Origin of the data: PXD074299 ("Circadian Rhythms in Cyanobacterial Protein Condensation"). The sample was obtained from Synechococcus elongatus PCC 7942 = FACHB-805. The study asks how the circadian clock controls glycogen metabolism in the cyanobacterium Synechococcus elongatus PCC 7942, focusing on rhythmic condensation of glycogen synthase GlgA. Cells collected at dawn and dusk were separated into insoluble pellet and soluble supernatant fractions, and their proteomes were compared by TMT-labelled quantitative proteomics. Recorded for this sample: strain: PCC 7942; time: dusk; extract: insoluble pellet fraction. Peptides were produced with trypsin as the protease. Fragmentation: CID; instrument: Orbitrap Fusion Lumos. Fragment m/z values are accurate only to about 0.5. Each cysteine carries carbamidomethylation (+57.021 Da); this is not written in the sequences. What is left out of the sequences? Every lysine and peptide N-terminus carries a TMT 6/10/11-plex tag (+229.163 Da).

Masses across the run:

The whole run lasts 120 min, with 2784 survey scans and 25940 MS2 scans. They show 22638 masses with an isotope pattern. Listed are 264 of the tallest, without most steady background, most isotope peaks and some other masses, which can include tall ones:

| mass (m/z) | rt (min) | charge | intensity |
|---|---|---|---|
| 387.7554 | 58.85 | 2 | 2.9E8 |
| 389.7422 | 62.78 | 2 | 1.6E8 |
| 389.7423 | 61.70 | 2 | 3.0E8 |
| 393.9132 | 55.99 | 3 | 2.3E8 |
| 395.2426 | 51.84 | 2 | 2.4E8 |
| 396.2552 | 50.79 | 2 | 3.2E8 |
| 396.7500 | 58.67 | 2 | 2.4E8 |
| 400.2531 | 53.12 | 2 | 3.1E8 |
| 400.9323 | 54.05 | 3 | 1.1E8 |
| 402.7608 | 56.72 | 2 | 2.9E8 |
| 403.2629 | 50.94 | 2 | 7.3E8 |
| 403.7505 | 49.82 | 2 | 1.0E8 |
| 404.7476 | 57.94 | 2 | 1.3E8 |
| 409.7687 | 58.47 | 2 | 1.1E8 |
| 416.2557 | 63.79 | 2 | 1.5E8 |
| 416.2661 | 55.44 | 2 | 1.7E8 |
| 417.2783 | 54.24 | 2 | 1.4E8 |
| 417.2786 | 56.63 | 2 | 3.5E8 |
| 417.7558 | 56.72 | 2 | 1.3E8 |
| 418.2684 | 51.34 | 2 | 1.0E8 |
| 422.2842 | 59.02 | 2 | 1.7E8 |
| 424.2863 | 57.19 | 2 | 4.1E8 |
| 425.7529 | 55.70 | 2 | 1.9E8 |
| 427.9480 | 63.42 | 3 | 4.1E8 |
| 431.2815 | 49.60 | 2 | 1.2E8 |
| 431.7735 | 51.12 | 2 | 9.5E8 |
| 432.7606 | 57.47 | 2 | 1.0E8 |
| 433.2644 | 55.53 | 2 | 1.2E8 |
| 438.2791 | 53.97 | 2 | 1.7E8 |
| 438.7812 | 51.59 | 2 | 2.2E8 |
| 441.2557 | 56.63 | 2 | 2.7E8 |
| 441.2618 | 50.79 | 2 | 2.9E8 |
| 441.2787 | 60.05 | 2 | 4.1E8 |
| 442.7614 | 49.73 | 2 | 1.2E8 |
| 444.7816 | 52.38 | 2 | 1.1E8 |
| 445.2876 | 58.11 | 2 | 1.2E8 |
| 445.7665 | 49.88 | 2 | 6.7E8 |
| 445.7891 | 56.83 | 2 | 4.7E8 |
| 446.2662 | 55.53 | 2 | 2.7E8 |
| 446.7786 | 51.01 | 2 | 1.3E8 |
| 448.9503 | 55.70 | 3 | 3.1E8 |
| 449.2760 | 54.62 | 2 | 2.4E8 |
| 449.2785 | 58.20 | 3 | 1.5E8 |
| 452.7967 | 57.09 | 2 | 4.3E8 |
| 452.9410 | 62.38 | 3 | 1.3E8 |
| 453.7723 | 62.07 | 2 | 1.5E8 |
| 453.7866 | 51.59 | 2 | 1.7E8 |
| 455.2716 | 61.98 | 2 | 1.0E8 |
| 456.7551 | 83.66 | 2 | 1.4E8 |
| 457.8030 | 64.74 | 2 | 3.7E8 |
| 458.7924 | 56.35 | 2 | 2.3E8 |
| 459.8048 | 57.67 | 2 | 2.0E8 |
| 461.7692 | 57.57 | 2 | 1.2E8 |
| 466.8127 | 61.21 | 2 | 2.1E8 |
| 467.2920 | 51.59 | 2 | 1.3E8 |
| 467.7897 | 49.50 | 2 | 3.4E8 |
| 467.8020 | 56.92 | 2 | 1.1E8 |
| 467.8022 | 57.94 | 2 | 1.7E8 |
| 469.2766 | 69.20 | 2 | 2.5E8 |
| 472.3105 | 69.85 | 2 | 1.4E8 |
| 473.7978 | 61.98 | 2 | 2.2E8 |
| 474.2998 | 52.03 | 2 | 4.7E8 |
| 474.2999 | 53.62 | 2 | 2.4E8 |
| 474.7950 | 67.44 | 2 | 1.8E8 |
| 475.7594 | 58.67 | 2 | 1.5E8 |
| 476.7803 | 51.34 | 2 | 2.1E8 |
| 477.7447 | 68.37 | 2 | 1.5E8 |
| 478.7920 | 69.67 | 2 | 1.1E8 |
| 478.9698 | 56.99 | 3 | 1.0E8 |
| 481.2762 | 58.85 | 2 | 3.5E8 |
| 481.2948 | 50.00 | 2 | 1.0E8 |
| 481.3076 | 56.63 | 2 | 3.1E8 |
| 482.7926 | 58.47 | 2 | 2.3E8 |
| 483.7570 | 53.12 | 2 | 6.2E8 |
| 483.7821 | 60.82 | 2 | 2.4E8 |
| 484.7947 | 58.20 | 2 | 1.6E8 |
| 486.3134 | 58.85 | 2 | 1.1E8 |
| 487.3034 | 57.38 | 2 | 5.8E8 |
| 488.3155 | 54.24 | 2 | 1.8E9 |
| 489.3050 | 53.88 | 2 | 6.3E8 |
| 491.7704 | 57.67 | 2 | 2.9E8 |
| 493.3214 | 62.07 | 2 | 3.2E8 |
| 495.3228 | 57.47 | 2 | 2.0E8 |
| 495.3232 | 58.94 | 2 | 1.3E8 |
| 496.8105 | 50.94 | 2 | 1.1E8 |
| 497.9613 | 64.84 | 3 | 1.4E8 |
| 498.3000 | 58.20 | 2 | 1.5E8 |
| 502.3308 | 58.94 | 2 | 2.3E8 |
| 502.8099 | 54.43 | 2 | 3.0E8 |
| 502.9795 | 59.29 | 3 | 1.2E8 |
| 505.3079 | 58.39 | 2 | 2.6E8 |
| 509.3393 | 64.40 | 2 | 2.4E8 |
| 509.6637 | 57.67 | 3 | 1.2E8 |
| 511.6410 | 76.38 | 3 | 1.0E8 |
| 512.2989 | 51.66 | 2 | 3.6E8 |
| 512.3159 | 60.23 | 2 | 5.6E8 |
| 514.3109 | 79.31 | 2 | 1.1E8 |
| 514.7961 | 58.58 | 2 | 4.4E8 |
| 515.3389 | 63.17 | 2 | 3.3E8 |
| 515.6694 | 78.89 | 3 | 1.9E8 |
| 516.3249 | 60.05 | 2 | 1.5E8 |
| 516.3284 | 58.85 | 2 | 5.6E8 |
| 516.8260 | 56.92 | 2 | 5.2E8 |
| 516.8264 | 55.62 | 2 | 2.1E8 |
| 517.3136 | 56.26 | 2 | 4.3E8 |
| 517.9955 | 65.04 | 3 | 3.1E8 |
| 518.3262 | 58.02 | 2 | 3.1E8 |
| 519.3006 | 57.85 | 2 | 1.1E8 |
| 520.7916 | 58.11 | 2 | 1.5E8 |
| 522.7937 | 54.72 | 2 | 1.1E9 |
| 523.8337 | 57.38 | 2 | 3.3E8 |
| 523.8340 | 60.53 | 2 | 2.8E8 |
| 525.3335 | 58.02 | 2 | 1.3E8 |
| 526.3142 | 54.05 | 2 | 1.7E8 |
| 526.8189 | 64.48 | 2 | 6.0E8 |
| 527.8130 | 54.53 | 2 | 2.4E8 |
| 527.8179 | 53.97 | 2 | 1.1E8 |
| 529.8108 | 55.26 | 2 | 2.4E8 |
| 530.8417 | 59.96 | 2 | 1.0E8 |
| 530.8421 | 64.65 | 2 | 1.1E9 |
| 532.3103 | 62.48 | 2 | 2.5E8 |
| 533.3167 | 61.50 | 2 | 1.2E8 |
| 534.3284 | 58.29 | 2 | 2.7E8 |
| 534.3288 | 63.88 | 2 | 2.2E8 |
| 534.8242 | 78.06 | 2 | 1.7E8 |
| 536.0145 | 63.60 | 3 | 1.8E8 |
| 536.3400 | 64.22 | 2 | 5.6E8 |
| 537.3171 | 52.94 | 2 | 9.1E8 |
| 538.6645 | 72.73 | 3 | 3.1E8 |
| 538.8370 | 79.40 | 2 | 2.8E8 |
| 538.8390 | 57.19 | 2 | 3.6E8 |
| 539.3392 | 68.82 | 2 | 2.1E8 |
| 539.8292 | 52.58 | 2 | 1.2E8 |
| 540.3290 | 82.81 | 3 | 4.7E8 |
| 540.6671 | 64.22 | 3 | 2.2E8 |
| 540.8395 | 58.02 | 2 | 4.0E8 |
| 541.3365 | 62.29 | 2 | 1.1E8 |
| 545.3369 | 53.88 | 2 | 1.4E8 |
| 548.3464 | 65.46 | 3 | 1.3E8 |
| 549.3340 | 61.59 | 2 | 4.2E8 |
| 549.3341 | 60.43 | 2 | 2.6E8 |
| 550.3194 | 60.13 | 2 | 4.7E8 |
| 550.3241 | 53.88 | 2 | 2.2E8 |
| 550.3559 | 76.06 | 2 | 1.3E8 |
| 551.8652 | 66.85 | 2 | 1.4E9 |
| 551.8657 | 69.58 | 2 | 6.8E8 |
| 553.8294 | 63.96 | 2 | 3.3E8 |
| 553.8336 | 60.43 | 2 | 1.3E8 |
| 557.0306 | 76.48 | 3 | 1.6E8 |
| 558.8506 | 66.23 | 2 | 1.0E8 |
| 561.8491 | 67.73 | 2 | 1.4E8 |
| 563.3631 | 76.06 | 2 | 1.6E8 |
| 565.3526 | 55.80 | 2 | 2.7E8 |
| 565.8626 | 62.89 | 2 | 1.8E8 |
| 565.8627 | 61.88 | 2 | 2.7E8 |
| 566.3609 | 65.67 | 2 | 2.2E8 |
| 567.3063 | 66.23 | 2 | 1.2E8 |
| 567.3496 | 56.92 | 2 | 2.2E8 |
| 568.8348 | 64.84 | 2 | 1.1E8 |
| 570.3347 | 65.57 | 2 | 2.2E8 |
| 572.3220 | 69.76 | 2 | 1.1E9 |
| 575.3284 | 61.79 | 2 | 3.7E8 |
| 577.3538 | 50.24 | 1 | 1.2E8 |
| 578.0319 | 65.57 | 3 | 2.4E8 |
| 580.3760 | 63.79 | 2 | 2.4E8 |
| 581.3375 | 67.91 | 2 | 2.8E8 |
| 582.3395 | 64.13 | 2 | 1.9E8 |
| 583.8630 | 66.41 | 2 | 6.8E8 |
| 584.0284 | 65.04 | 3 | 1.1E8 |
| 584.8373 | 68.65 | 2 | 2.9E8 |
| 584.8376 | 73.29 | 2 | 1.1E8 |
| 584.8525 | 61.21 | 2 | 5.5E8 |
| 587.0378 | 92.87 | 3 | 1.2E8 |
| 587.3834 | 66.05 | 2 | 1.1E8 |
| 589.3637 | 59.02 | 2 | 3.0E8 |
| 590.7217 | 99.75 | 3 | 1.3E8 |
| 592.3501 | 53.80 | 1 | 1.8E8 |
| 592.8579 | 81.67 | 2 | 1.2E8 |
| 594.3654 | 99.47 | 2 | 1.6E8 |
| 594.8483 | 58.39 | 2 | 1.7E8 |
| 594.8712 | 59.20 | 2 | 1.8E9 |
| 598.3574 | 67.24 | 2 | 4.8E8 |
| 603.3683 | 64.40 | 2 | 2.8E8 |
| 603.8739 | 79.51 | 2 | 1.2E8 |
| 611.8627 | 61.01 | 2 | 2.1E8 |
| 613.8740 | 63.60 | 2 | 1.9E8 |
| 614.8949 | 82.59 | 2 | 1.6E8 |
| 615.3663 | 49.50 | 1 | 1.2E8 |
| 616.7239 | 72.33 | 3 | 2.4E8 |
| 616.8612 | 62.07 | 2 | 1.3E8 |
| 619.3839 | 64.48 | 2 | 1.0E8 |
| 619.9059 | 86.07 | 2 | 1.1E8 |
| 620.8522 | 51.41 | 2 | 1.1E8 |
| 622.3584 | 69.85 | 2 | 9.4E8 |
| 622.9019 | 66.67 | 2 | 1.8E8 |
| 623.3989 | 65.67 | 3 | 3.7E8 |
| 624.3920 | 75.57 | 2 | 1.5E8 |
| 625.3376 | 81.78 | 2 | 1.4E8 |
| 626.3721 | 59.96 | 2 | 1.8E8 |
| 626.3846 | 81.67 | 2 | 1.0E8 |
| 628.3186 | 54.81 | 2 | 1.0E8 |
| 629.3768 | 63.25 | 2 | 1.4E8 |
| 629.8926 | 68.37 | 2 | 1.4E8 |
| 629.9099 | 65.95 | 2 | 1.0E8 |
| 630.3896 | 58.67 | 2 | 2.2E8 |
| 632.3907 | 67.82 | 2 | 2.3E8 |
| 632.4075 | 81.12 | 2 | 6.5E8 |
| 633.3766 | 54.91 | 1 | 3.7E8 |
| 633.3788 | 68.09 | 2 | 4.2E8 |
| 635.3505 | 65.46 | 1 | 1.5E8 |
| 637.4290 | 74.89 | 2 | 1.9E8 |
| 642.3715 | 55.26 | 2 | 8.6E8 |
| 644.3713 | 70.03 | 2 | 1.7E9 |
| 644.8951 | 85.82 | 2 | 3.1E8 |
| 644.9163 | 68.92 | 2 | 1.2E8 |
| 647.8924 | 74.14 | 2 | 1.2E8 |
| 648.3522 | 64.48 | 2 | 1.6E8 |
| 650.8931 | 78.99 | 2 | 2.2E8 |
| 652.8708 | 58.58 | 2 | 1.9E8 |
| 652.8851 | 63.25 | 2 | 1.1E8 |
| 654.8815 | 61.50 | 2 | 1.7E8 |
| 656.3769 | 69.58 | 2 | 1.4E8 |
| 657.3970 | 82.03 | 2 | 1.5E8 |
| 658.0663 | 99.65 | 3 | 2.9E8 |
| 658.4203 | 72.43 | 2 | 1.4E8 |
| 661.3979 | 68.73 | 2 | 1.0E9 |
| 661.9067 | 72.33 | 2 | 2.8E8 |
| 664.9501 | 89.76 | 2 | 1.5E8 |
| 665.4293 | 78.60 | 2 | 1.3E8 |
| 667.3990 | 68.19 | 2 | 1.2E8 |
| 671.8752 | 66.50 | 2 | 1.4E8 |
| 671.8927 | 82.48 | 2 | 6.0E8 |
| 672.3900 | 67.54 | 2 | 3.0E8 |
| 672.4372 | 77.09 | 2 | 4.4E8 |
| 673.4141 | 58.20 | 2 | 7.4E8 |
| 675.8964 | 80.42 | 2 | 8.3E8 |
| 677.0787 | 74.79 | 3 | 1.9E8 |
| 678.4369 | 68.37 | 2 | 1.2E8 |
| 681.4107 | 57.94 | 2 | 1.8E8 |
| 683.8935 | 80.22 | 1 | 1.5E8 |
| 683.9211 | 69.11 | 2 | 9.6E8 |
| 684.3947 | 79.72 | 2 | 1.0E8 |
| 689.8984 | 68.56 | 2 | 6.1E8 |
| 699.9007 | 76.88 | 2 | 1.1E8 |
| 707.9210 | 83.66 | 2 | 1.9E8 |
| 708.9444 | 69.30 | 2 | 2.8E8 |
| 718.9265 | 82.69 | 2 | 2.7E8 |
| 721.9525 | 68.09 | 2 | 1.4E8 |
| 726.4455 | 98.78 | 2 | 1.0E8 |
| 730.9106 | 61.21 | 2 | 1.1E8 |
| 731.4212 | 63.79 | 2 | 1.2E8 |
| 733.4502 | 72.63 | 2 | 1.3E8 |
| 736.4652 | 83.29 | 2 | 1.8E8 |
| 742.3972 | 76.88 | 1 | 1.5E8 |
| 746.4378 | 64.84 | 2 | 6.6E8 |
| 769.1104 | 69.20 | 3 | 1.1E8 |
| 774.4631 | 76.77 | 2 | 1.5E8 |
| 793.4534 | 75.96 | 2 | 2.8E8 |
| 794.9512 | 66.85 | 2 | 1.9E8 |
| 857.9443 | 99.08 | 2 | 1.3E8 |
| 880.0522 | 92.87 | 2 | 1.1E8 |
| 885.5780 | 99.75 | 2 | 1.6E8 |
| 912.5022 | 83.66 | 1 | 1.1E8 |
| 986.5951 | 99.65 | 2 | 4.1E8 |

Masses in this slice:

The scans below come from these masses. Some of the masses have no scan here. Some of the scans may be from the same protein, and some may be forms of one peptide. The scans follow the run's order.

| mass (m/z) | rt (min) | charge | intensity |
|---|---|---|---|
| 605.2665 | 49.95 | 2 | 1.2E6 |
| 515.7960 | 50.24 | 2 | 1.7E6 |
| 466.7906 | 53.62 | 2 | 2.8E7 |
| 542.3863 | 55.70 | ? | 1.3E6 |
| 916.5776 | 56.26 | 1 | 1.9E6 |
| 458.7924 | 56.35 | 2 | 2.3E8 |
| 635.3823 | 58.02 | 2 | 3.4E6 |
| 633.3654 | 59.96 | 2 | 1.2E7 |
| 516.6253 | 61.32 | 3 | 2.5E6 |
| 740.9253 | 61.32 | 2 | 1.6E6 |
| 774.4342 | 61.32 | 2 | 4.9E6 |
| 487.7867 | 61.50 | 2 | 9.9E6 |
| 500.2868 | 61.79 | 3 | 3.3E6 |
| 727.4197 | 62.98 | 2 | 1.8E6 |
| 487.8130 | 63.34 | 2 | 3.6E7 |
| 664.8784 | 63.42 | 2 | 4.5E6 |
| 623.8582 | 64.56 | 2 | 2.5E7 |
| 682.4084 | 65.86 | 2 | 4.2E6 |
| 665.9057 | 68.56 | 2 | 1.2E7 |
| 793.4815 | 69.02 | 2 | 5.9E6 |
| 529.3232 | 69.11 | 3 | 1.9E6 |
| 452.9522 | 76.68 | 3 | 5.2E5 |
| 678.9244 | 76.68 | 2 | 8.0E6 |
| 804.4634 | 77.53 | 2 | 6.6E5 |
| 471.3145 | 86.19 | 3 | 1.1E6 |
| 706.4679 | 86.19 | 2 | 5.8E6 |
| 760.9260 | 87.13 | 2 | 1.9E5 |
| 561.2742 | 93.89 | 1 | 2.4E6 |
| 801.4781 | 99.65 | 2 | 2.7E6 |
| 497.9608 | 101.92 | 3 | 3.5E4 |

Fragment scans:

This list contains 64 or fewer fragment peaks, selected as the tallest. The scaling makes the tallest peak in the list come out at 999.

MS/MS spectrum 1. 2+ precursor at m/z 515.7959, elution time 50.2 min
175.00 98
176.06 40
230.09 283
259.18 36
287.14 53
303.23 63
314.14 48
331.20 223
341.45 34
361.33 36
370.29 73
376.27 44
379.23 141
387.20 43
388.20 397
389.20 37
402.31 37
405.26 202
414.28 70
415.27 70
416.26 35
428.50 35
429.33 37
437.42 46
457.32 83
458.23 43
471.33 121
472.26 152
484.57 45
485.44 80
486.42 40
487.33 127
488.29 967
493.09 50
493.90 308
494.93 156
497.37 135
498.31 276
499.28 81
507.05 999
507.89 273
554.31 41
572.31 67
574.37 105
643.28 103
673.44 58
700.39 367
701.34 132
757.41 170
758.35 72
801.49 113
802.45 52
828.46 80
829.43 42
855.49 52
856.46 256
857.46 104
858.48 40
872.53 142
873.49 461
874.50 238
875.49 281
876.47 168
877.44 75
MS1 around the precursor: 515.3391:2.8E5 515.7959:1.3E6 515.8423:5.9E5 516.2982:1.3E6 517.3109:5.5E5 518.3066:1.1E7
Matched peaks: 175.00 = y1, 230.09 = y4++, 303.23 = a1, 314.14 = y3-NH3, 331.20 = y3 or b1, 370.29 = b2-H2O, 388.20 = b2, 389.20 = b2 isotope, 457.32 = a3, 507.05 = precursor-H2O++, 554.31 = b4-H2O, 572.31 = b4, 643.28 = y6, 700.39 = y7, 701.34 = y7 isotope, 757.41 = b6, 758.35 = b6 isotope, 828.46 = a7, 856.46 = b7, 857.46 = b7 isotope
Best candidate: TGPSQGVR
Conf.: 99%
Protein: Thioesterase domain-containing protein (Synpcc7942_0701, Q31QD6)

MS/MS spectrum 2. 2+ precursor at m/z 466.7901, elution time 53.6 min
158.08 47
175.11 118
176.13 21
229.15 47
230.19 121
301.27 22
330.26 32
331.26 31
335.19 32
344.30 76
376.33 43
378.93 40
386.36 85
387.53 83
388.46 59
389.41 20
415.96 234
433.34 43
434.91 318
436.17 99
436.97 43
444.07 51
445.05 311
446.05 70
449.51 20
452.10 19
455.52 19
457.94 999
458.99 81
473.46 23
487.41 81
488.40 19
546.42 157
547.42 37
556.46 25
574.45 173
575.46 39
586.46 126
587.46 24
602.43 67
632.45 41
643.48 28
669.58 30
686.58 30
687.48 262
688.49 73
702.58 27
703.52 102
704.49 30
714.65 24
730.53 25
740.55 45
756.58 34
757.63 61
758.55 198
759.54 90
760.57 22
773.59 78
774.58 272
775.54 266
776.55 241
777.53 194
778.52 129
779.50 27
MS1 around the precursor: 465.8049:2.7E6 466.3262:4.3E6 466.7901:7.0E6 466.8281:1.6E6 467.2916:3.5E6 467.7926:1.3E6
Matched peaks: 175.11 = y1, 330.26 = y3-NH3, 457.94 = precursor-H2O++, 487.41 = b3, 488.40 = b3 isotope, 586.46 = b4, 587.46 = b4 isotope, 602.43 = y6, 669.58 = b5-H2O, 687.48 = b5, 688.49 = b5 isotope, 730.53 = a6, 740.55 = b6-H2O, 758.55 = b6, 759.54 = b6 isotope
Best candidate: TGVVTAR
Conf.: 75%
Protein: Organic solvent tolerance-like N-terminal domain-containing protein (syc1006_d, A0A0H3K2J2), if the peptide is right

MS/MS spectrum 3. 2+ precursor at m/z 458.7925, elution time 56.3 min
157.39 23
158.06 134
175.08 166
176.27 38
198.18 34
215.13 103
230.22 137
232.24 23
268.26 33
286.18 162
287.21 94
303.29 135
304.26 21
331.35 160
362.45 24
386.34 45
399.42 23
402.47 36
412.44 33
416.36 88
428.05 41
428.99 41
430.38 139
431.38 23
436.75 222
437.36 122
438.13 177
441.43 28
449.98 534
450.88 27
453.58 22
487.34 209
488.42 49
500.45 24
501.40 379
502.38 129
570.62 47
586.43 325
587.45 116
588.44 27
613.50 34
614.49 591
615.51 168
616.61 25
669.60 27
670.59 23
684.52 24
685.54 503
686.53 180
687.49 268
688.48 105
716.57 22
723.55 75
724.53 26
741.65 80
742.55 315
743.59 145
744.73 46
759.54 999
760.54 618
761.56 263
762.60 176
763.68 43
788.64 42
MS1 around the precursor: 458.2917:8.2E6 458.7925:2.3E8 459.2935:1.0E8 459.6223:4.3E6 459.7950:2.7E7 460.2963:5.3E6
Matched peaks: 175.08 = y1, 215.13 = y2-NH3, 232.24 = y2, 286.18 = y3-NH3, 303.29 = y3 or a1, 331.35 = b1, 412.44 = b2-H2O, 416.36 = y4, 430.38 = b2, 431.38 = b2 isotope, 449.98 = precursor-H2O++, 487.34 = y5, 488.42 = y5 isotope, 501.40 = b3, 502.38 = b3 isotope, 586.43 = y6, 587.45 = y6 isotope, 614.49 = b4, 615.51 = b4 isotope, 685.54 = b5, 686.53 = b5 isotope, 742.55 = b6, 743.59 = b6 isotope
Best candidate: TVAIAGR
Conf.: 99%
Protein: Uncharacterized protein (Synpcc7942_1674, Q31ML5)

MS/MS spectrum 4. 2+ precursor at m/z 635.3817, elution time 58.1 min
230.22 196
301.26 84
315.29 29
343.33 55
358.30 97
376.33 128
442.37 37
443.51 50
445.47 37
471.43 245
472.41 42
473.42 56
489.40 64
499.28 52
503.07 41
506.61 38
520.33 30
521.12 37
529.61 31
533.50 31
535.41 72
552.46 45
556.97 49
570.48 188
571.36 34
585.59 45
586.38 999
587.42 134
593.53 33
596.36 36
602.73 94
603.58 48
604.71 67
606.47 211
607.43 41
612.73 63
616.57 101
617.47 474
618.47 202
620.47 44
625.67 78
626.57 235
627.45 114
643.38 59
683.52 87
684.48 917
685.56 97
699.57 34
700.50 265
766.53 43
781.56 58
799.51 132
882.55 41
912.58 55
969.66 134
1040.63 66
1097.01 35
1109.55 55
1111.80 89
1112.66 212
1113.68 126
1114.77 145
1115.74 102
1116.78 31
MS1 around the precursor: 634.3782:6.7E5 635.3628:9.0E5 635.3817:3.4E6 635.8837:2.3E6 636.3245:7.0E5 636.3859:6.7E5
Matched peaks: 301.26 = b1, 358.30 = b2, 376.33 = y1, 443.51 = a3, 471.43 = b3, 472.41 = b3 isotope, 473.42 = y2, 552.46 = y3-H2O, 570.48 = y3, 571.36 = y3 isotope, 586.38 = b4, 587.42 = b4 isotope, 626.57 = precursor-H2O++, 627.45 = y4, 643.38 = b5, 684.48 = y5, 685.56 = y5 isotope, 700.50 = b6, 799.51 = y6, 912.58 = y7, 969.66 = y8
Best candidate: AGIN[Deamidated]GGPPK
Conf.: 99%
Protein: Uncharacterized protein (Synpcc7942_2483, Q31KA6)

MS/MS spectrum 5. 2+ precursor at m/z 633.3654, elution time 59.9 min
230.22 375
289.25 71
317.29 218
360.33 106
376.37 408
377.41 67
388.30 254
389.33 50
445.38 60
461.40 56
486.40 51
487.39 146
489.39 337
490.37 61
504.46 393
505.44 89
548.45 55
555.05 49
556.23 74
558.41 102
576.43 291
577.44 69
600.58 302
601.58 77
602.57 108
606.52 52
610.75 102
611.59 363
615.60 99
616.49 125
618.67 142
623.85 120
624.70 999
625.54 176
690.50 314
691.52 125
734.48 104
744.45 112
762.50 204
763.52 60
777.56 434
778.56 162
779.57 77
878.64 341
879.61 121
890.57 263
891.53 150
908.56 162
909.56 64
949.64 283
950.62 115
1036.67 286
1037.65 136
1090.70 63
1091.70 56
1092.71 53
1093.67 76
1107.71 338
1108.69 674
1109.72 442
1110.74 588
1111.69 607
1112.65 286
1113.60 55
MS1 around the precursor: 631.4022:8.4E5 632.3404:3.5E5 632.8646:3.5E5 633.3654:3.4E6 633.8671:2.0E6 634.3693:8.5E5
Matched peaks: 289.25 = a1, 317.29 = b1, 360.33 = a2, 376.37 = y1, 377.41 = y1 isotope, 388.30 = b2, 461.40 = a3, 486.40 = y2-H2O, 487.39 = y2-NH3, 489.39 = b3, 490.37 = b3 isotope, 504.46 = y2, 505.44 = y2 isotope, 548.45 = a4, 558.41 = b4-H2O, 576.43 = b4, 577.44 = b4 isotope, 624.70 = precursor-H2O++, 690.50 = y3, 691.52 = y3 isotope, 734.48 = a5, 744.45 = b5-H2O, 762.50 = b5, 763.52 = b5 isotope, 777.56 = y4, 778.56 = y4 isotope, 878.64 = y5, 879.61 = y5 isotope, 890.57 = b6, 891.53 = b6 isotope, 949.64 = y6, 950.62 = y6 isotope
Best candidate: SATSWQK
Conf.: 99%
Protein: Uncharacterized protein (Synpcc7942_2483, Q31KA6)

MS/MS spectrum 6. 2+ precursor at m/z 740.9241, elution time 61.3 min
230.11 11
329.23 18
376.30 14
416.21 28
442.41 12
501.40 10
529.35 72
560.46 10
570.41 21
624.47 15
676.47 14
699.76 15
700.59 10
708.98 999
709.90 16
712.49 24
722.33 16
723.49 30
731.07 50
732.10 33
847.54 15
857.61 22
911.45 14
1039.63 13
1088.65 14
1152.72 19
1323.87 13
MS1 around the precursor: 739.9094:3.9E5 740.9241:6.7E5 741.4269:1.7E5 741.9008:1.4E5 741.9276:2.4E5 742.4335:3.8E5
Matched peaks: 442.41 = b2, 570.41 = b3, 624.47 = y3, 857.61 = b6, 1088.65 = b8-NH3
Best candidate: VLQSAETM[Oxidation]K
Conf.: 75%
Protein: Methionine synthase (Synpcc7942_1372, Q31NG7), if the peptide is right

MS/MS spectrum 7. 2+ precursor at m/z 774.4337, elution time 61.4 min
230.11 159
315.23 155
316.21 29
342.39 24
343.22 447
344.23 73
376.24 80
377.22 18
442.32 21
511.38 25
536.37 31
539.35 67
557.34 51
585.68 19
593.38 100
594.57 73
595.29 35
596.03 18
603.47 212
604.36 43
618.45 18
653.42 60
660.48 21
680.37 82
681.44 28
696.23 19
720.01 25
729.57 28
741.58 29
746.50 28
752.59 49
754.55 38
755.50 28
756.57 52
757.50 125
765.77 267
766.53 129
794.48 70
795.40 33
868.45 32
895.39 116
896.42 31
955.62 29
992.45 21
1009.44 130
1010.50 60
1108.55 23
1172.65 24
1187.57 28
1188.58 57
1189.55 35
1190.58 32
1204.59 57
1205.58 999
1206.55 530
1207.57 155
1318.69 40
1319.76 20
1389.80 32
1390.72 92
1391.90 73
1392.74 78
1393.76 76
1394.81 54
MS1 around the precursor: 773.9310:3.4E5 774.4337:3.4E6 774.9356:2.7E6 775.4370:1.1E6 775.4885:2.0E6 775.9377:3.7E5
Matched peaks: 315.23 = a1, 343.22 = b1, 376.24 = y1, 377.22 = y1 isotope, 511.38 = a3, 536.37 = y2, 539.35 = b3, 593.38 = y3, 603.47 = y9++, 653.42 = b4, 680.37 = y4, 681.44 = y4 isotope, 754.55 = b5, 794.48 = y5, 795.40 = y5 isotope, 868.45 = b6, 895.39 = y6, 896.42 = y6 isotope, 955.62 = b7, 992.45 = y7-NH3, 1009.44 = y7, 1010.50 = y7 isotope, 1108.55 = y8, 1172.65 = b9, 1187.57 = y9-H2O, 1188.58 = y9-NH3, 1189.55 = y9-NH3 isotope, 1205.58 = y9, 1206.55 = y9 isotope
Best candidate: LPVNTNSGCK
Conf.: 99%
Protein: Uncharacterized protein (Synpcc7942_2483, Q31KA6)

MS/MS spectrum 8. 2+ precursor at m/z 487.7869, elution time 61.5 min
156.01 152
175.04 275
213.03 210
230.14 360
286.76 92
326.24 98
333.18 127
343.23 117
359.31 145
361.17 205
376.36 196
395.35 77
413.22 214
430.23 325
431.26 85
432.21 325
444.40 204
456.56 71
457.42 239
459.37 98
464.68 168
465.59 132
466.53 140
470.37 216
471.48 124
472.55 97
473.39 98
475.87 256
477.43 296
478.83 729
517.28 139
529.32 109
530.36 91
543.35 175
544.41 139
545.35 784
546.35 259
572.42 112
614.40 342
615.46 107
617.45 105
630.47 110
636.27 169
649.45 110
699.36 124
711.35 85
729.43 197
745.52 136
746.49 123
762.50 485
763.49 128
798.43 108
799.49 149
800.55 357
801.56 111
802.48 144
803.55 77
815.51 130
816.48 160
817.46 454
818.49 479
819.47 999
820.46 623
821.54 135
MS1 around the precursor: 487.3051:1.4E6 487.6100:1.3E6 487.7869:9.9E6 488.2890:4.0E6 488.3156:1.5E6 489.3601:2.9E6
Matched peaks: 175.04 = y1, 333.18 = y3, 361.17 = b1, 413.22 = y4-NH3, 430.23 = y4, 431.26 = y4 isotope, 432.21 = b2, 478.83 = precursor-H2O++, 517.28 = a3, 543.35 = y5, 545.35 = b3, 546.35 = b3 isotope, 614.40 = y6, 615.46 = y6 isotope, 729.43 = b5, 800.55 = b6, 801.56 = b6 isotope
Best candidate: MALPSAR
Conf.: 99%
Protein: ATP-dependent Clp protease proteolytic subunit 2 (clpP2, O34125)

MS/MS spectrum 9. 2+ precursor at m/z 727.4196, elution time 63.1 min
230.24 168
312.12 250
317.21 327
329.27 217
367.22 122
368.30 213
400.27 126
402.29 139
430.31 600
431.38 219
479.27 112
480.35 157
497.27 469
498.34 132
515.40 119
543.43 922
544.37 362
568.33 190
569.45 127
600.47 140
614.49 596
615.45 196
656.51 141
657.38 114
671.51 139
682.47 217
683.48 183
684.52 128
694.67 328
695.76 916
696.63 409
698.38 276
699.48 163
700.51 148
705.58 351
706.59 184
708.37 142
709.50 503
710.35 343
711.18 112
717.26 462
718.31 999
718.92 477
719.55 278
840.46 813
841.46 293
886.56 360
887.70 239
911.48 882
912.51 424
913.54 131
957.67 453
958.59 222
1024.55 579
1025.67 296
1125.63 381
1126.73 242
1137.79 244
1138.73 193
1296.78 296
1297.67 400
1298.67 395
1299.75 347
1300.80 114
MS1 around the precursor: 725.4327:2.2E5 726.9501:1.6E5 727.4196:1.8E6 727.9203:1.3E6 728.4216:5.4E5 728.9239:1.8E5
Matched peaks: 312.12 = y3-NH3, 317.21 = b1, 329.27 = y3, 400.27 = y4, 402.29 = a2, 430.31 = b2, 431.38 = b2 isotope, 479.27 = y5-H2O, 480.35 = y5-NH3, 497.27 = y5, 498.34 = y5 isotope, 515.40 = a3, 543.43 = b3, 544.37 = b3 isotope, 568.33 = y6, 614.49 = b4, 615.45 = b4 isotope, 671.51 = b5, 682.47 = y7, 718.31 = precursor-H2O++, 840.46 = y9, 841.46 = y9 isotope, 886.56 = b7, 887.70 = b7 isotope, 911.48 = y10, 912.51 = y10 isotope, 957.67 = b8, 958.59 = b8 isotope, 1024.55 = y11, 1025.67 = y11 isotope, 1125.63 = b10, 1126.73 = b10 isotope, 1137.79 = y12, 1138.73 = y12 isotope
Best candidate: SLLAGTNAPAPGR
Conf.: 99%
Protein: Thiol methyltransferase 1-like (Synpcc7942_0124, Q31S13)

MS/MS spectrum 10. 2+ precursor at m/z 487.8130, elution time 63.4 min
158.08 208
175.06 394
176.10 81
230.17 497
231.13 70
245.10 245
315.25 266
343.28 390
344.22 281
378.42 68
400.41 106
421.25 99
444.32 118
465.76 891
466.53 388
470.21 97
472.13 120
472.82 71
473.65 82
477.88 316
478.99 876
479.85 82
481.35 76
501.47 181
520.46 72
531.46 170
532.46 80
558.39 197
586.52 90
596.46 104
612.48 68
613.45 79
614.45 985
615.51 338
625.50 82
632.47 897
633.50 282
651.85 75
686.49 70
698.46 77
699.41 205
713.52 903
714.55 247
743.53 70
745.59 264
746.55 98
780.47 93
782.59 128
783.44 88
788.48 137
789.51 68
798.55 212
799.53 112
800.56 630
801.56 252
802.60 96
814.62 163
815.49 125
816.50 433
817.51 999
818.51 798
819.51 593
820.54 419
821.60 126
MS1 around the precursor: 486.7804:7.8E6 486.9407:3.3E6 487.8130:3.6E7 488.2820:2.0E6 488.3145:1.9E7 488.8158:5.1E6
Matched peaks: 175.06 = y1, 315.25 = a1, 343.28 = b1, 444.32 = b2, 478.99 = precursor-H2O++, 501.47 = b3, 531.46 = y5, 532.46 = y5 isotope, 596.46 = b4-H2O, 614.45 = b4, 615.51 = b4 isotope, 632.47 = y6, 633.50 = y6 isotope, 713.52 = b5, 714.55 = b5 isotope, 782.59 = b6-H2O, 800.56 = b6, 801.56 = b6 isotope
Best candidate: ITGIVSR
Conf.: 99%
Protein: Phosphomethylpyrimidine synthase (thiC, Q31P93)

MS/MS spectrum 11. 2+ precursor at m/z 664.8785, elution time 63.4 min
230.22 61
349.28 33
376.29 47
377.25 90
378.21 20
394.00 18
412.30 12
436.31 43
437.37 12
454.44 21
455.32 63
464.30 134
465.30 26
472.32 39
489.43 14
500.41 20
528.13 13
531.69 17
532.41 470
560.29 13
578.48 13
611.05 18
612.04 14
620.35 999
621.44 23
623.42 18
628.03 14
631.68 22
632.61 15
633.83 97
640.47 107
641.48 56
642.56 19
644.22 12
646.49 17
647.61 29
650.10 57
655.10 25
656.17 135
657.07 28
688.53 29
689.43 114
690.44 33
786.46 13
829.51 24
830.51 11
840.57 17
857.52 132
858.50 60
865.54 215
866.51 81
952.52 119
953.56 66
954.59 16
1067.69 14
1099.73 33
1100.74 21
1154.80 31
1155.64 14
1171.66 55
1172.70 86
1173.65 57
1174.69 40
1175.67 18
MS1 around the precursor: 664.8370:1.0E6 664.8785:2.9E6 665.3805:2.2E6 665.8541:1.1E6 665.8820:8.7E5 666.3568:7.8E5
Matched peaks: 349.28 = a1, 377.25 = b1, 378.21 = b1 isotope, 436.31 = a2, 454.44 = y4-H2O, 455.32 = y4-NH3, 464.30 = b2, 465.30 = b2 isotope, 472.32 = y4, 640.47 = y6, 641.48 = y6 isotope, 656.17 = precursor-H2O++, 689.43 = b4, 690.44 = b4 isotope, 786.46 = b5, 829.51 = a6, 857.52 = b6, 858.50 = b6 isotope, 865.54 = y8, 866.51 = y8 isotope, 952.52 = y9, 953.56 = y9 isotope, 1067.69 = b8, 1154.80 = b9, 1155.64 = b9 isotope
Best candidate: FSPQPAPLSR
Conf.: 99%
Protein: Ferredoxin--nitrite reductase (nirA, P39661)

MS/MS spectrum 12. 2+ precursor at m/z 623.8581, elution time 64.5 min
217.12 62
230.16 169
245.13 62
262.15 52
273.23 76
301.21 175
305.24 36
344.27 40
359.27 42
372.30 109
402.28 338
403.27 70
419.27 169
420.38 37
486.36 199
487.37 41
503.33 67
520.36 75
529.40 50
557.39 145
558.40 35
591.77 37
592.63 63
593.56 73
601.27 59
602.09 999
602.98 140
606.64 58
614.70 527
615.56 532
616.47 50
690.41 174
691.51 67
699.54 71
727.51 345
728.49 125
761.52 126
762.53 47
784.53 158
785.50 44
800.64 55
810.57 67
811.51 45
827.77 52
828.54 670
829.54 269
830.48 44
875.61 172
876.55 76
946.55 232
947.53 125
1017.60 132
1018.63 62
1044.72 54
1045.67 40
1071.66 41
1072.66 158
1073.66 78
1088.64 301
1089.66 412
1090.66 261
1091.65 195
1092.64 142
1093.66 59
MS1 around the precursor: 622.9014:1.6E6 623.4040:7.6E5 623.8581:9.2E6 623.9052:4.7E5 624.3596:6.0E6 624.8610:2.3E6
Matched peaks: 273.23 = a1, 301.21 = b1, 305.24 = y2-NH3, 344.27 = a2, 372.30 = b2, 402.28 = y3-NH3, 403.27 = y3-NH3 isotope, 419.27 = y3, 420.38 = y3 isotope, 486.36 = b3, 487.37 = b3 isotope, 503.33 = y4-NH3, 520.36 = y4, 529.40 = a4, 557.39 = b4, 558.40 = b4 isotope, 614.70 = precursor-H2O++, 690.41 = y6, 691.51 = y6 isotope, 699.54 = a6, 727.51 = b6, 728.49 = b6 isotope, 761.52 = y7, 762.53 = y7 isotope, 800.64 = a7, 810.57 = b7-H2O, 828.54 = b7, 829.54 = b7 isotope, 875.61 = y8, 876.55 = y8 isotope, 946.55 = y9, 947.53 = y9 isotope, 1044.72 = a9, 1072.66 = b9, 1073.66 = b9 isotope
Best candidate: AANAGLTPFR
Conf.: 99%
Protein: Uncharacterized protein mut3D (mut3D, O05160)

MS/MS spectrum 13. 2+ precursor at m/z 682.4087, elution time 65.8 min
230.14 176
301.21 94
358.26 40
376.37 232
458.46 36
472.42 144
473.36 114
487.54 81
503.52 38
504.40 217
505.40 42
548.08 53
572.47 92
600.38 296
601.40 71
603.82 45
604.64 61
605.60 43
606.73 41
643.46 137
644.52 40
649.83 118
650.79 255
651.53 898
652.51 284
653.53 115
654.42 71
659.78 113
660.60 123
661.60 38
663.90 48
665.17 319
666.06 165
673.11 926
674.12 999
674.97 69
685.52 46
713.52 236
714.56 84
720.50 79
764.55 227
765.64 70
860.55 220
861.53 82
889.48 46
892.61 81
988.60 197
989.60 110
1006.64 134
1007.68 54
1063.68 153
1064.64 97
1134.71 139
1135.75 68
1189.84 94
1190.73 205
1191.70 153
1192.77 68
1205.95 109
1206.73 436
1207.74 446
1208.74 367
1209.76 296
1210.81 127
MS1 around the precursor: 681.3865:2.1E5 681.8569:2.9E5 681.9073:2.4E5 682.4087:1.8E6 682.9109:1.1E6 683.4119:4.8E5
Matched peaks: 301.21 = b1, 358.26 = b2, 376.37 = y1, 472.42 = b3, 504.40 = y2, 505.40 = y2 isotope, 600.38 = b4, 601.40 = b4 isotope, 651.53 = y3, 652.51 = y3 isotope, 673.11 = precursor-H2O++, 685.52 = a5, 713.52 = b5, 714.56 = b5 isotope, 764.55 = y4, 765.64 = y4 isotope, 860.55 = b6, 861.53 = b6 isotope, 892.61 = y5, 988.60 = b7, 1006.64 = y6, 1007.68 = y6 isotope, 1063.68 = y7, 1064.64 = y7 isotope
Best candidate: AGNQLFQK
Conf.: 99%
Protein: Allophycocyanin alpha chain (apcA, P06112)

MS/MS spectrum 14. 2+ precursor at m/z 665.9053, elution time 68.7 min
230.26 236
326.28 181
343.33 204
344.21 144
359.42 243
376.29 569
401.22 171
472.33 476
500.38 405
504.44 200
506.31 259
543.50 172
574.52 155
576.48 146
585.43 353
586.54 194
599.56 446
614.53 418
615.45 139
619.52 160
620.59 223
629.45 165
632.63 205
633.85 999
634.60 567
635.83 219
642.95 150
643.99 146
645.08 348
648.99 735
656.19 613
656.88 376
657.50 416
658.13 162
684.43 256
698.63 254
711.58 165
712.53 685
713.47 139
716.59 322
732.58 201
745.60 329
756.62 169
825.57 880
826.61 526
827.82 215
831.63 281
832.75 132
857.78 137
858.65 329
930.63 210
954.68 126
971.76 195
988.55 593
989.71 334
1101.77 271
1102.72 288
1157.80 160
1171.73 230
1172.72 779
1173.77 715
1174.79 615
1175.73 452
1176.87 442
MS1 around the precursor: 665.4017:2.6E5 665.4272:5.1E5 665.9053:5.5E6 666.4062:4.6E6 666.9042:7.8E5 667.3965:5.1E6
Matched peaks: 326.28 = y3-NH3, 343.33 = y3, 401.22 = b2, 472.33 = a3, 500.38 = b3, 506.31 = y4, 599.56 = b4, 619.52 = y5, 656.88 = precursor-H2O++, 712.53 = b5, 713.47 = b5 isotope, 732.58 = y6, 825.57 = b6, 826.61 = b6 isotope, 831.63 = y7, 832.75 = y7 isotope, 930.63 = y8, 988.55 = b7, 989.71 = b7 isotope
Best candidate: GNVVILYPAR
Conf.: 99%
Protein: Organic solvent tolerance-like N-terminal domain-containing protein (syc1006_d, A0A0H3K2J2)

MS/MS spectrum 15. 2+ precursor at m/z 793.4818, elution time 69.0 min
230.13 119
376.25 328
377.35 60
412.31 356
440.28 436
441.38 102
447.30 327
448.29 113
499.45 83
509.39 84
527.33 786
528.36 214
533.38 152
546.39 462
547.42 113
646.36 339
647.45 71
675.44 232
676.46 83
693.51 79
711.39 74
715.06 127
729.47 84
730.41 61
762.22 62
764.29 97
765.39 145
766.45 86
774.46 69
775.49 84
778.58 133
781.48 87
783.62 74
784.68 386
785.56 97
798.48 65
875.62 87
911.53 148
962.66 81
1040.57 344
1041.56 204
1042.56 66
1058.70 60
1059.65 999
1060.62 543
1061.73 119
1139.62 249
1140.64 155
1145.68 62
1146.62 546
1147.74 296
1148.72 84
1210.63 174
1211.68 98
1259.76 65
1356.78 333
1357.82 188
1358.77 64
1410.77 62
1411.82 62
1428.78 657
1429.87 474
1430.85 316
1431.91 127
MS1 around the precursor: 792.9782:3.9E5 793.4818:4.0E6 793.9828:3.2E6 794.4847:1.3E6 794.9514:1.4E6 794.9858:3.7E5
Matched peaks: 376.25 = y1, 377.35 = y1 isotope, 412.31 = a2, 440.28 = b2, 441.38 = b2 isotope, 447.30 = y2, 448.29 = y2 isotope, 499.45 = a3, 509.39 = b3-H2O, 527.33 = b3, 546.39 = y3, 547.42 = y3 isotope, 675.44 = y4, 676.46 = y4 isotope, 693.51 = b5-H2O, 711.39 = b5, 784.68 = precursor-H2O++, 798.48 = b6, 875.62 = y6, 911.53 = b7, 962.66 = y7, 1040.57 = b8, 1059.65 = y8, 1060.62 = y8 isotope, 1139.62 = b9, 1140.64 = b9 isotope, 1146.62 = y9, 1147.74 = y9 isotope, 1210.63 = b10, 1211.68 = b10 isotope, 1259.76 = y10
Best candidate: PISPSSIEVAK
Conf.: 99%
Protein: Uncharacterized protein (Synpcc7942_1674, Q31ML5)

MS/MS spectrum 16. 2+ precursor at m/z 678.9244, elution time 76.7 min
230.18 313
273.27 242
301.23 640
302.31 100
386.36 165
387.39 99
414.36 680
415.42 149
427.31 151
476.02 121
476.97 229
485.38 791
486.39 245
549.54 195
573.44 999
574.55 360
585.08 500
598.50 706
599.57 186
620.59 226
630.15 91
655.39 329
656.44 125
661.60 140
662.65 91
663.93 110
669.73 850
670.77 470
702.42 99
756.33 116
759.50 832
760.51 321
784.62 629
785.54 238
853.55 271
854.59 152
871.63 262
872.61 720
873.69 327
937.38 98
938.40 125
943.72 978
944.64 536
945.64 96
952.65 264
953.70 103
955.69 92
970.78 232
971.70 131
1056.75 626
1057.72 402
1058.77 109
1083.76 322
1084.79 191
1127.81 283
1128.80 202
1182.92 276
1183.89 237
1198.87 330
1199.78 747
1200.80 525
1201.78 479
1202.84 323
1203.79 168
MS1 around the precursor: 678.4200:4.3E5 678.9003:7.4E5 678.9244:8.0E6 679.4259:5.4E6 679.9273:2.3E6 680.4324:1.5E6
Matched peaks: 273.27 = a1, 301.23 = b1, 386.36 = a2, 387.39 = y3, 414.36 = b2, 415.42 = b2 isotope, 485.38 = b3, 486.39 = y4, 573.44 = y5, 574.55 = y5 isotope, 598.50 = b4, 599.57 = b4 isotope, 655.39 = b5, 656.44 = b5 isotope, 669.73 = precursor-H2O++, 702.42 = y6, 759.50 = y7, 760.51 = y7 isotope, 784.62 = b6, 785.54 = b6 isotope, 853.55 = b7-H2O, 871.63 = b7, 872.61 = y8, 873.69 = y8 isotope, 943.72 = y9, 944.64 = y9 isotope, 952.65 = b8-H2O, 953.70 = b8-H2O isotope, 970.78 = b8, 971.70 = b8 isotope, 1056.75 = y10, 1057.72 = y10 isotope, 1083.76 = b9, 1084.79 = b9 isotope, 1182.92 = b10, 1183.89 = b10 isotope
Best candidate: AIALGESVLVR
Conf.: 99%
Protein: Thioesterase domain-containing protein (Synpcc7942_0701, Q31QD6)

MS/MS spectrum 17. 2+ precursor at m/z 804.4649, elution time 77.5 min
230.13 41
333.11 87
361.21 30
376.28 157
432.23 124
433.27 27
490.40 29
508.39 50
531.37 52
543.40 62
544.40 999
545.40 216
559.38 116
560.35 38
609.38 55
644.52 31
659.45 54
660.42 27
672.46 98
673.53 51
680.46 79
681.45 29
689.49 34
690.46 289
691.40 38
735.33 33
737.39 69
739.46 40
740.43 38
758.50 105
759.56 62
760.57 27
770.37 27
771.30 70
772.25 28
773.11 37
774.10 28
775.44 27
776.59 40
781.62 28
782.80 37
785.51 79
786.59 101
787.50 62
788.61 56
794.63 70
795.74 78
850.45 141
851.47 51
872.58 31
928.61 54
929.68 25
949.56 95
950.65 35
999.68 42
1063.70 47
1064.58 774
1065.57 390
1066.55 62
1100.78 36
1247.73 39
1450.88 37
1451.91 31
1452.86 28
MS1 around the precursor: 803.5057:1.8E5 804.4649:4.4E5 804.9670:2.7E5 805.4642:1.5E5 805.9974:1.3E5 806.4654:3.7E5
Matched peaks: no assignments
Best candidate: unidentified

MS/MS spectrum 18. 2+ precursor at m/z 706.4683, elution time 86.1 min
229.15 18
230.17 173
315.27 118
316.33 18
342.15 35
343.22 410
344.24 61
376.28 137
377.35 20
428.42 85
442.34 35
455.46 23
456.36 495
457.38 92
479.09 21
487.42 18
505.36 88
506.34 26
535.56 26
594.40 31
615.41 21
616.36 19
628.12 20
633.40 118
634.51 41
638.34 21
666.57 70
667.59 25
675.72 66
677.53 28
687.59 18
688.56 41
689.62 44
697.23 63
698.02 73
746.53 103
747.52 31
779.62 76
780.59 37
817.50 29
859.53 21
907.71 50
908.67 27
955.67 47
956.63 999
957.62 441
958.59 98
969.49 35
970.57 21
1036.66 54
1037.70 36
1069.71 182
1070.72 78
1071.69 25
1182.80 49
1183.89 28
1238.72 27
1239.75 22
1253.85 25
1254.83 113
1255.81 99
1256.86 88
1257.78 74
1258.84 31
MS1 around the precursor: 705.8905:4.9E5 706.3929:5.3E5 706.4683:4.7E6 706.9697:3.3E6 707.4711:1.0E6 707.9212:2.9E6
Matched peaks: 315.27 = a1, 343.22 = b1, 376.28 = y1, 377.35 = y1 isotope, 428.42 = a2, 456.36 = b2, 457.38 = b2 isotope, 487.42 = y2-H2O, 505.36 = y2, 506.34 = y2 isotope, 615.41 = y3-H2O, 633.40 = y3, 634.51 = y3 isotope, 666.57 = b4, 667.59 = b4 isotope, 746.53 = y4, 747.52 = y4 isotope, 779.62 = b5, 780.59 = b5 isotope, 859.53 = y5, 907.71 = b6, 908.67 = b6 isotope, 956.63 = y6, 957.62 = y6 isotope, 1036.66 = b7, 1037.70 = b7 isotope, 1069.71 = y7, 1070.72 = y7 isotope
Best candidate: LLPLLQEK
Conf.: 99%
Protein: FIST C-domain domain-containing protein (Synpcc7942_0360, Q31RC7)

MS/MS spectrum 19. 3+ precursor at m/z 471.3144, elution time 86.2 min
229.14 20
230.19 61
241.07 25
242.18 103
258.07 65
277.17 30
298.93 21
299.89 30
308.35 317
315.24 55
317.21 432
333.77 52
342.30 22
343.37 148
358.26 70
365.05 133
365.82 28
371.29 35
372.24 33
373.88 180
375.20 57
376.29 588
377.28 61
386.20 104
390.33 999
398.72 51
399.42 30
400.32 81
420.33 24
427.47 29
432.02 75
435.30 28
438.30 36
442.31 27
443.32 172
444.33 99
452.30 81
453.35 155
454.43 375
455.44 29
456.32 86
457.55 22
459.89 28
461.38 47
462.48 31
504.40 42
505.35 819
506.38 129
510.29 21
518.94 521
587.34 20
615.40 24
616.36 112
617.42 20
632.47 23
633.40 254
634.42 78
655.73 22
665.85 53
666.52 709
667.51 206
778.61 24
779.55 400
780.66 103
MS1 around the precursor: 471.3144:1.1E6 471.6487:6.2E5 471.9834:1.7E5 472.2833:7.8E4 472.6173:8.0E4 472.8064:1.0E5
Same neutral mass as scan 18, at another charge and at about the same time. Recurring here: that scan's b1, b2, b4, b5, y1, y2 and y3.
Matched peaks: 315.24 = a1, 317.21 = y3++, 333.77 = b4++, 343.37 = b1, 358.26 = y1-H2O, 373.88 = y4++, 376.29 = y1, 377.28 = y1 isotope, 390.33 = b5++, 438.30 = b2-H2O, 454.43 = b6++, 456.32 = b2, 505.35 = y2, 506.38 = y2 isotope, 518.94 = b7++, 615.40 = y3-H2O, 616.36 = y3-NH3, 617.42 = y3-NH3 isotope, 633.40 = y3, 634.42 = y3 isotope, 666.52 = b4, 667.51 = b4 isotope, 779.55 = b5, 780.66 = b5 isotope
Best candidate: LLPLLQEK
Conf.: 99%
Protein: FIST C-domain domain-containing protein (Synpcc7942_0360, Q31RC7)

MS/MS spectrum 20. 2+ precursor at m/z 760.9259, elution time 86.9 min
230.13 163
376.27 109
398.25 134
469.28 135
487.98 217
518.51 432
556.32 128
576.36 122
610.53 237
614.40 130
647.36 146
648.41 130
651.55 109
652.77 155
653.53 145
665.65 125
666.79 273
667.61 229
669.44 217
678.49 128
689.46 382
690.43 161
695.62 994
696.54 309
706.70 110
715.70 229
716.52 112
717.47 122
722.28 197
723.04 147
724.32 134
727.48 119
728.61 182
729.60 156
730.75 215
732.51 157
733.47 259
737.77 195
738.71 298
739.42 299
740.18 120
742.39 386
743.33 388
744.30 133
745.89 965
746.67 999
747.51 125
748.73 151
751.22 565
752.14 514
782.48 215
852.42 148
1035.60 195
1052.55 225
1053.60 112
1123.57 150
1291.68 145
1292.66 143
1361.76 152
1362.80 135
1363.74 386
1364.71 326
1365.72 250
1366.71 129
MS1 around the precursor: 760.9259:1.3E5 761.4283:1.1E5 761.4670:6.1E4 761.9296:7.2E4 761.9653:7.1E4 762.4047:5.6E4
Matched peaks: 398.25 = b2, 469.28 = b3, 556.32 = b4, 651.55 = b5-H2O, 669.44 = b5, 722.28 = y6-NH3, 739.42 = y6, 782.48 = b6, 852.42 = y7, 1035.60 = y9-NH3, 1052.55 = y9, 1053.60 = y9 isotope, 1123.57 = y10
Best candidate: PAASLLFSCLGR
Conf.: 70%
Protein: FIST C-domain domain-containing protein (Synpcc7942_0360, Q31RC7), if the peptide is right

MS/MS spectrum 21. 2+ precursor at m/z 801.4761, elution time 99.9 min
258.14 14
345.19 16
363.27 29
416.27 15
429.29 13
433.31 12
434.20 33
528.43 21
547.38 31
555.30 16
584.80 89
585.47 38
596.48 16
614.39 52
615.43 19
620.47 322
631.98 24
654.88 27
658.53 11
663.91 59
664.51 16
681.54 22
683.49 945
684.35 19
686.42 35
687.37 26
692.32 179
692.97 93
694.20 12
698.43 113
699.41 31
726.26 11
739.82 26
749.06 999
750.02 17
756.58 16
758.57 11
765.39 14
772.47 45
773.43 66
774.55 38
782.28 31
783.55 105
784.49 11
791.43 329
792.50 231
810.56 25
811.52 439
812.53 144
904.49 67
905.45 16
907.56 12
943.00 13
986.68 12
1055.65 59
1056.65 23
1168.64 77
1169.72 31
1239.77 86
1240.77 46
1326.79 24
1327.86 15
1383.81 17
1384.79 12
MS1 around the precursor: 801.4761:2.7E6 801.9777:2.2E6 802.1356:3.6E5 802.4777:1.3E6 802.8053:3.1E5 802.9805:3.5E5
Matched peaks: 363.27 = y4, 434.20 = y5, 528.43 = b3, 547.38 = y6, 585.47 = b4, 681.54 = b5-NH3, 698.43 = b5, 699.41 = b5 isotope, 773.43 = y8-H2O, 774.55 = y8-H2O isotope, 783.55 = a6, 791.43 = y8, 811.52 = b6, 812.53 = b6 isotope, 904.49 = y9, 905.45 = y9 isotope, 1055.65 = b8, 1168.64 = b9, 1169.72 = b9 isotope, 1239.77 = b10, 1240.77 = b10 isotope, 1326.79 = b11, 1327.86 = b11 isotope, 1383.81 = b12, 1384.79 = b12 isotope
Best candidate: LGQGLLPFLASGLS
Conf.: 99%
Protein: High light-inducible protein HliA (hliA, Q55019)

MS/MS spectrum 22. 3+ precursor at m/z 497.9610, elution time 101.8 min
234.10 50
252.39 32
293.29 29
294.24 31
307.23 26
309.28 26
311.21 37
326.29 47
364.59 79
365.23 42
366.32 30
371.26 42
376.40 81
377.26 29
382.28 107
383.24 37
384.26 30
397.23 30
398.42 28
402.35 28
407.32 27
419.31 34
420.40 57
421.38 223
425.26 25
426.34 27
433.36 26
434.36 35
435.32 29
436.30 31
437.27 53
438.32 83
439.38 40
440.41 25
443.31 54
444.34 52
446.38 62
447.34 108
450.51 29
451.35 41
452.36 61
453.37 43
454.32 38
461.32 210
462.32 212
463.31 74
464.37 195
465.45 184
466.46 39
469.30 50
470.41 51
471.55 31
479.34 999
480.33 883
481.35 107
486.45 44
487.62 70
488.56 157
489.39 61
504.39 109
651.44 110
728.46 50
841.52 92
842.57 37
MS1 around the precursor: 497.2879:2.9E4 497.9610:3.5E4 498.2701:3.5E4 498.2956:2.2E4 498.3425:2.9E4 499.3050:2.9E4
Compared with scan 13, this peptide measures about 128.06 Da heavier. Recurring here: scan 13's y1, y2 and y3. Shifted by that mass: that scan's b4 to 728.46 (b5 here), b5 to 841.52 (b6 here).
Matched peaks: 376.40 = y1, 377.26 = y1 isotope, 421.38 = b6++, 504.39 = y2, 651.44 = y3, 728.46 = b5, 841.52 = b6, 842.57 = b6 isotope
Best candidate: QAGNQLFQK
Conf.: 90%
Protein: Allophycocyanin alpha chain (apcA, P06112)

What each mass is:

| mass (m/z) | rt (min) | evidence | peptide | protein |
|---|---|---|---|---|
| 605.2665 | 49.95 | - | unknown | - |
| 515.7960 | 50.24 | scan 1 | TGPSQGVR | Thioesterase domain-containing protein (Q31QD6) |
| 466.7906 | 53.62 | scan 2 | TGVVTAR (uncertain) | Organic solvent tolerance-like N-terminal domain-containing protein (A0A0H3K2J2), if the peptide is right |
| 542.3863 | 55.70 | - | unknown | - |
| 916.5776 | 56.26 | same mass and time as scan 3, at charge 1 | TVAIAGR | Uncharacterized protein (Q31ML5) |
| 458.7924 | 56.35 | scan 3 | TVAIAGR | Uncharacterized protein (Q31ML5) |
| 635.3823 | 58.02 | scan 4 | AGIN[Deamidated]GGPPK | Uncharacterized protein (Q31KA6) |
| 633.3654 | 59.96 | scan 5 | SATSWQK | Uncharacterized protein (Q31KA6) |
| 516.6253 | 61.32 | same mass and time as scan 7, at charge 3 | LPVNTNSGCK | Uncharacterized protein (Q31KA6) |
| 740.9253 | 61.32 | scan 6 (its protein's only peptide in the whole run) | VLQSAETM[Oxidation]K (uncertain) | Methionine synthase (Q31NG7), if the peptide is right (rests on one peptide) |
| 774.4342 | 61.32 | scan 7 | LPVNTNSGCK | Uncharacterized protein (Q31KA6) |
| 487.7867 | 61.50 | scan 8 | MALPSAR | clpP2 |
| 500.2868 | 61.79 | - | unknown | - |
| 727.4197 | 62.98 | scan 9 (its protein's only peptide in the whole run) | SLLAGTNAPAPGR | Thiol methyltransferase 1-like (Q31S13) (rests on one peptide) |
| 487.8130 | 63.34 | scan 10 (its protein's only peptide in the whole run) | ITGIVSR | thiC (rests on one peptide) |
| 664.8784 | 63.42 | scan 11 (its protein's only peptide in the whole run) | FSPQPAPLSR | nirA (rests on one peptide) |
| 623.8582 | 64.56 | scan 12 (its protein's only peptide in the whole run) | AANAGLTPFR | mut3D (rests on one peptide) |
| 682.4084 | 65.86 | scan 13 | AGNQLFQK | apcA |
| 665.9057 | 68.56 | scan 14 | GNVVILYPAR | Organic solvent tolerance-like N-terminal domain-containing protein (A0A0H3K2J2) |
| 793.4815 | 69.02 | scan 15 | PISPSSIEVAK | Uncharacterized protein (Q31ML5) |
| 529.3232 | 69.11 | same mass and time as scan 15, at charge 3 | PISPSSIEVAK | Uncharacterized protein (Q31ML5) |
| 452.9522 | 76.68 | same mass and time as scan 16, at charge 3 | AIALGESVLVR | Thioesterase domain-containing protein (Q31QD6) |
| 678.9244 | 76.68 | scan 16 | AIALGESVLVR | Thioesterase domain-containing protein (Q31QD6) |
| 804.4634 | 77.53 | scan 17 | unknown | - |
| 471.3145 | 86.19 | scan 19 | LLPLLQEK | FIST C-domain domain-containing protein (Q31RC7) |
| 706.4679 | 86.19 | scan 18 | LLPLLQEK | FIST C-domain domain-containing protein (Q31RC7) |
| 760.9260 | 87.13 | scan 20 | PAASLLFSCLGR (uncertain) | FIST C-domain domain-containing protein (Q31RC7), if the peptide is right |
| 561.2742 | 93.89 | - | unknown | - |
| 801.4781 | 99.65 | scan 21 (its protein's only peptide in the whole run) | LGQGLLPFLASGLS | hliA (rests on one peptide) |
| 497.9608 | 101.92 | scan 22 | QAGNQLFQK | apcA |

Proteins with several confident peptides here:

- Scans 1 and 16: 2 peptides of Thioesterase domain-containing protein (Synpcc7942_0701, Q31QD6). These scans cover residues 78-88 and 91-98 of its 153 residues.
- Scans 3 and 15: 2 peptides of Uncharacterized protein (Synpcc7942_1674, Q31ML5). These scans cover residues 45-62 of its 103 residues.
- Scans 4, 5 and 7: 3 peptides of Uncharacterized protein (Synpcc7942_2483, Q31KA6). These scans cover residues 344-353, 422-430 and 484-490 of its 494 residues.
- Scans 13 and 22: 2 peptides of Allophycocyanin alpha chain (apcA, P06112). These scans cover residues 53-61 of its 161 residues.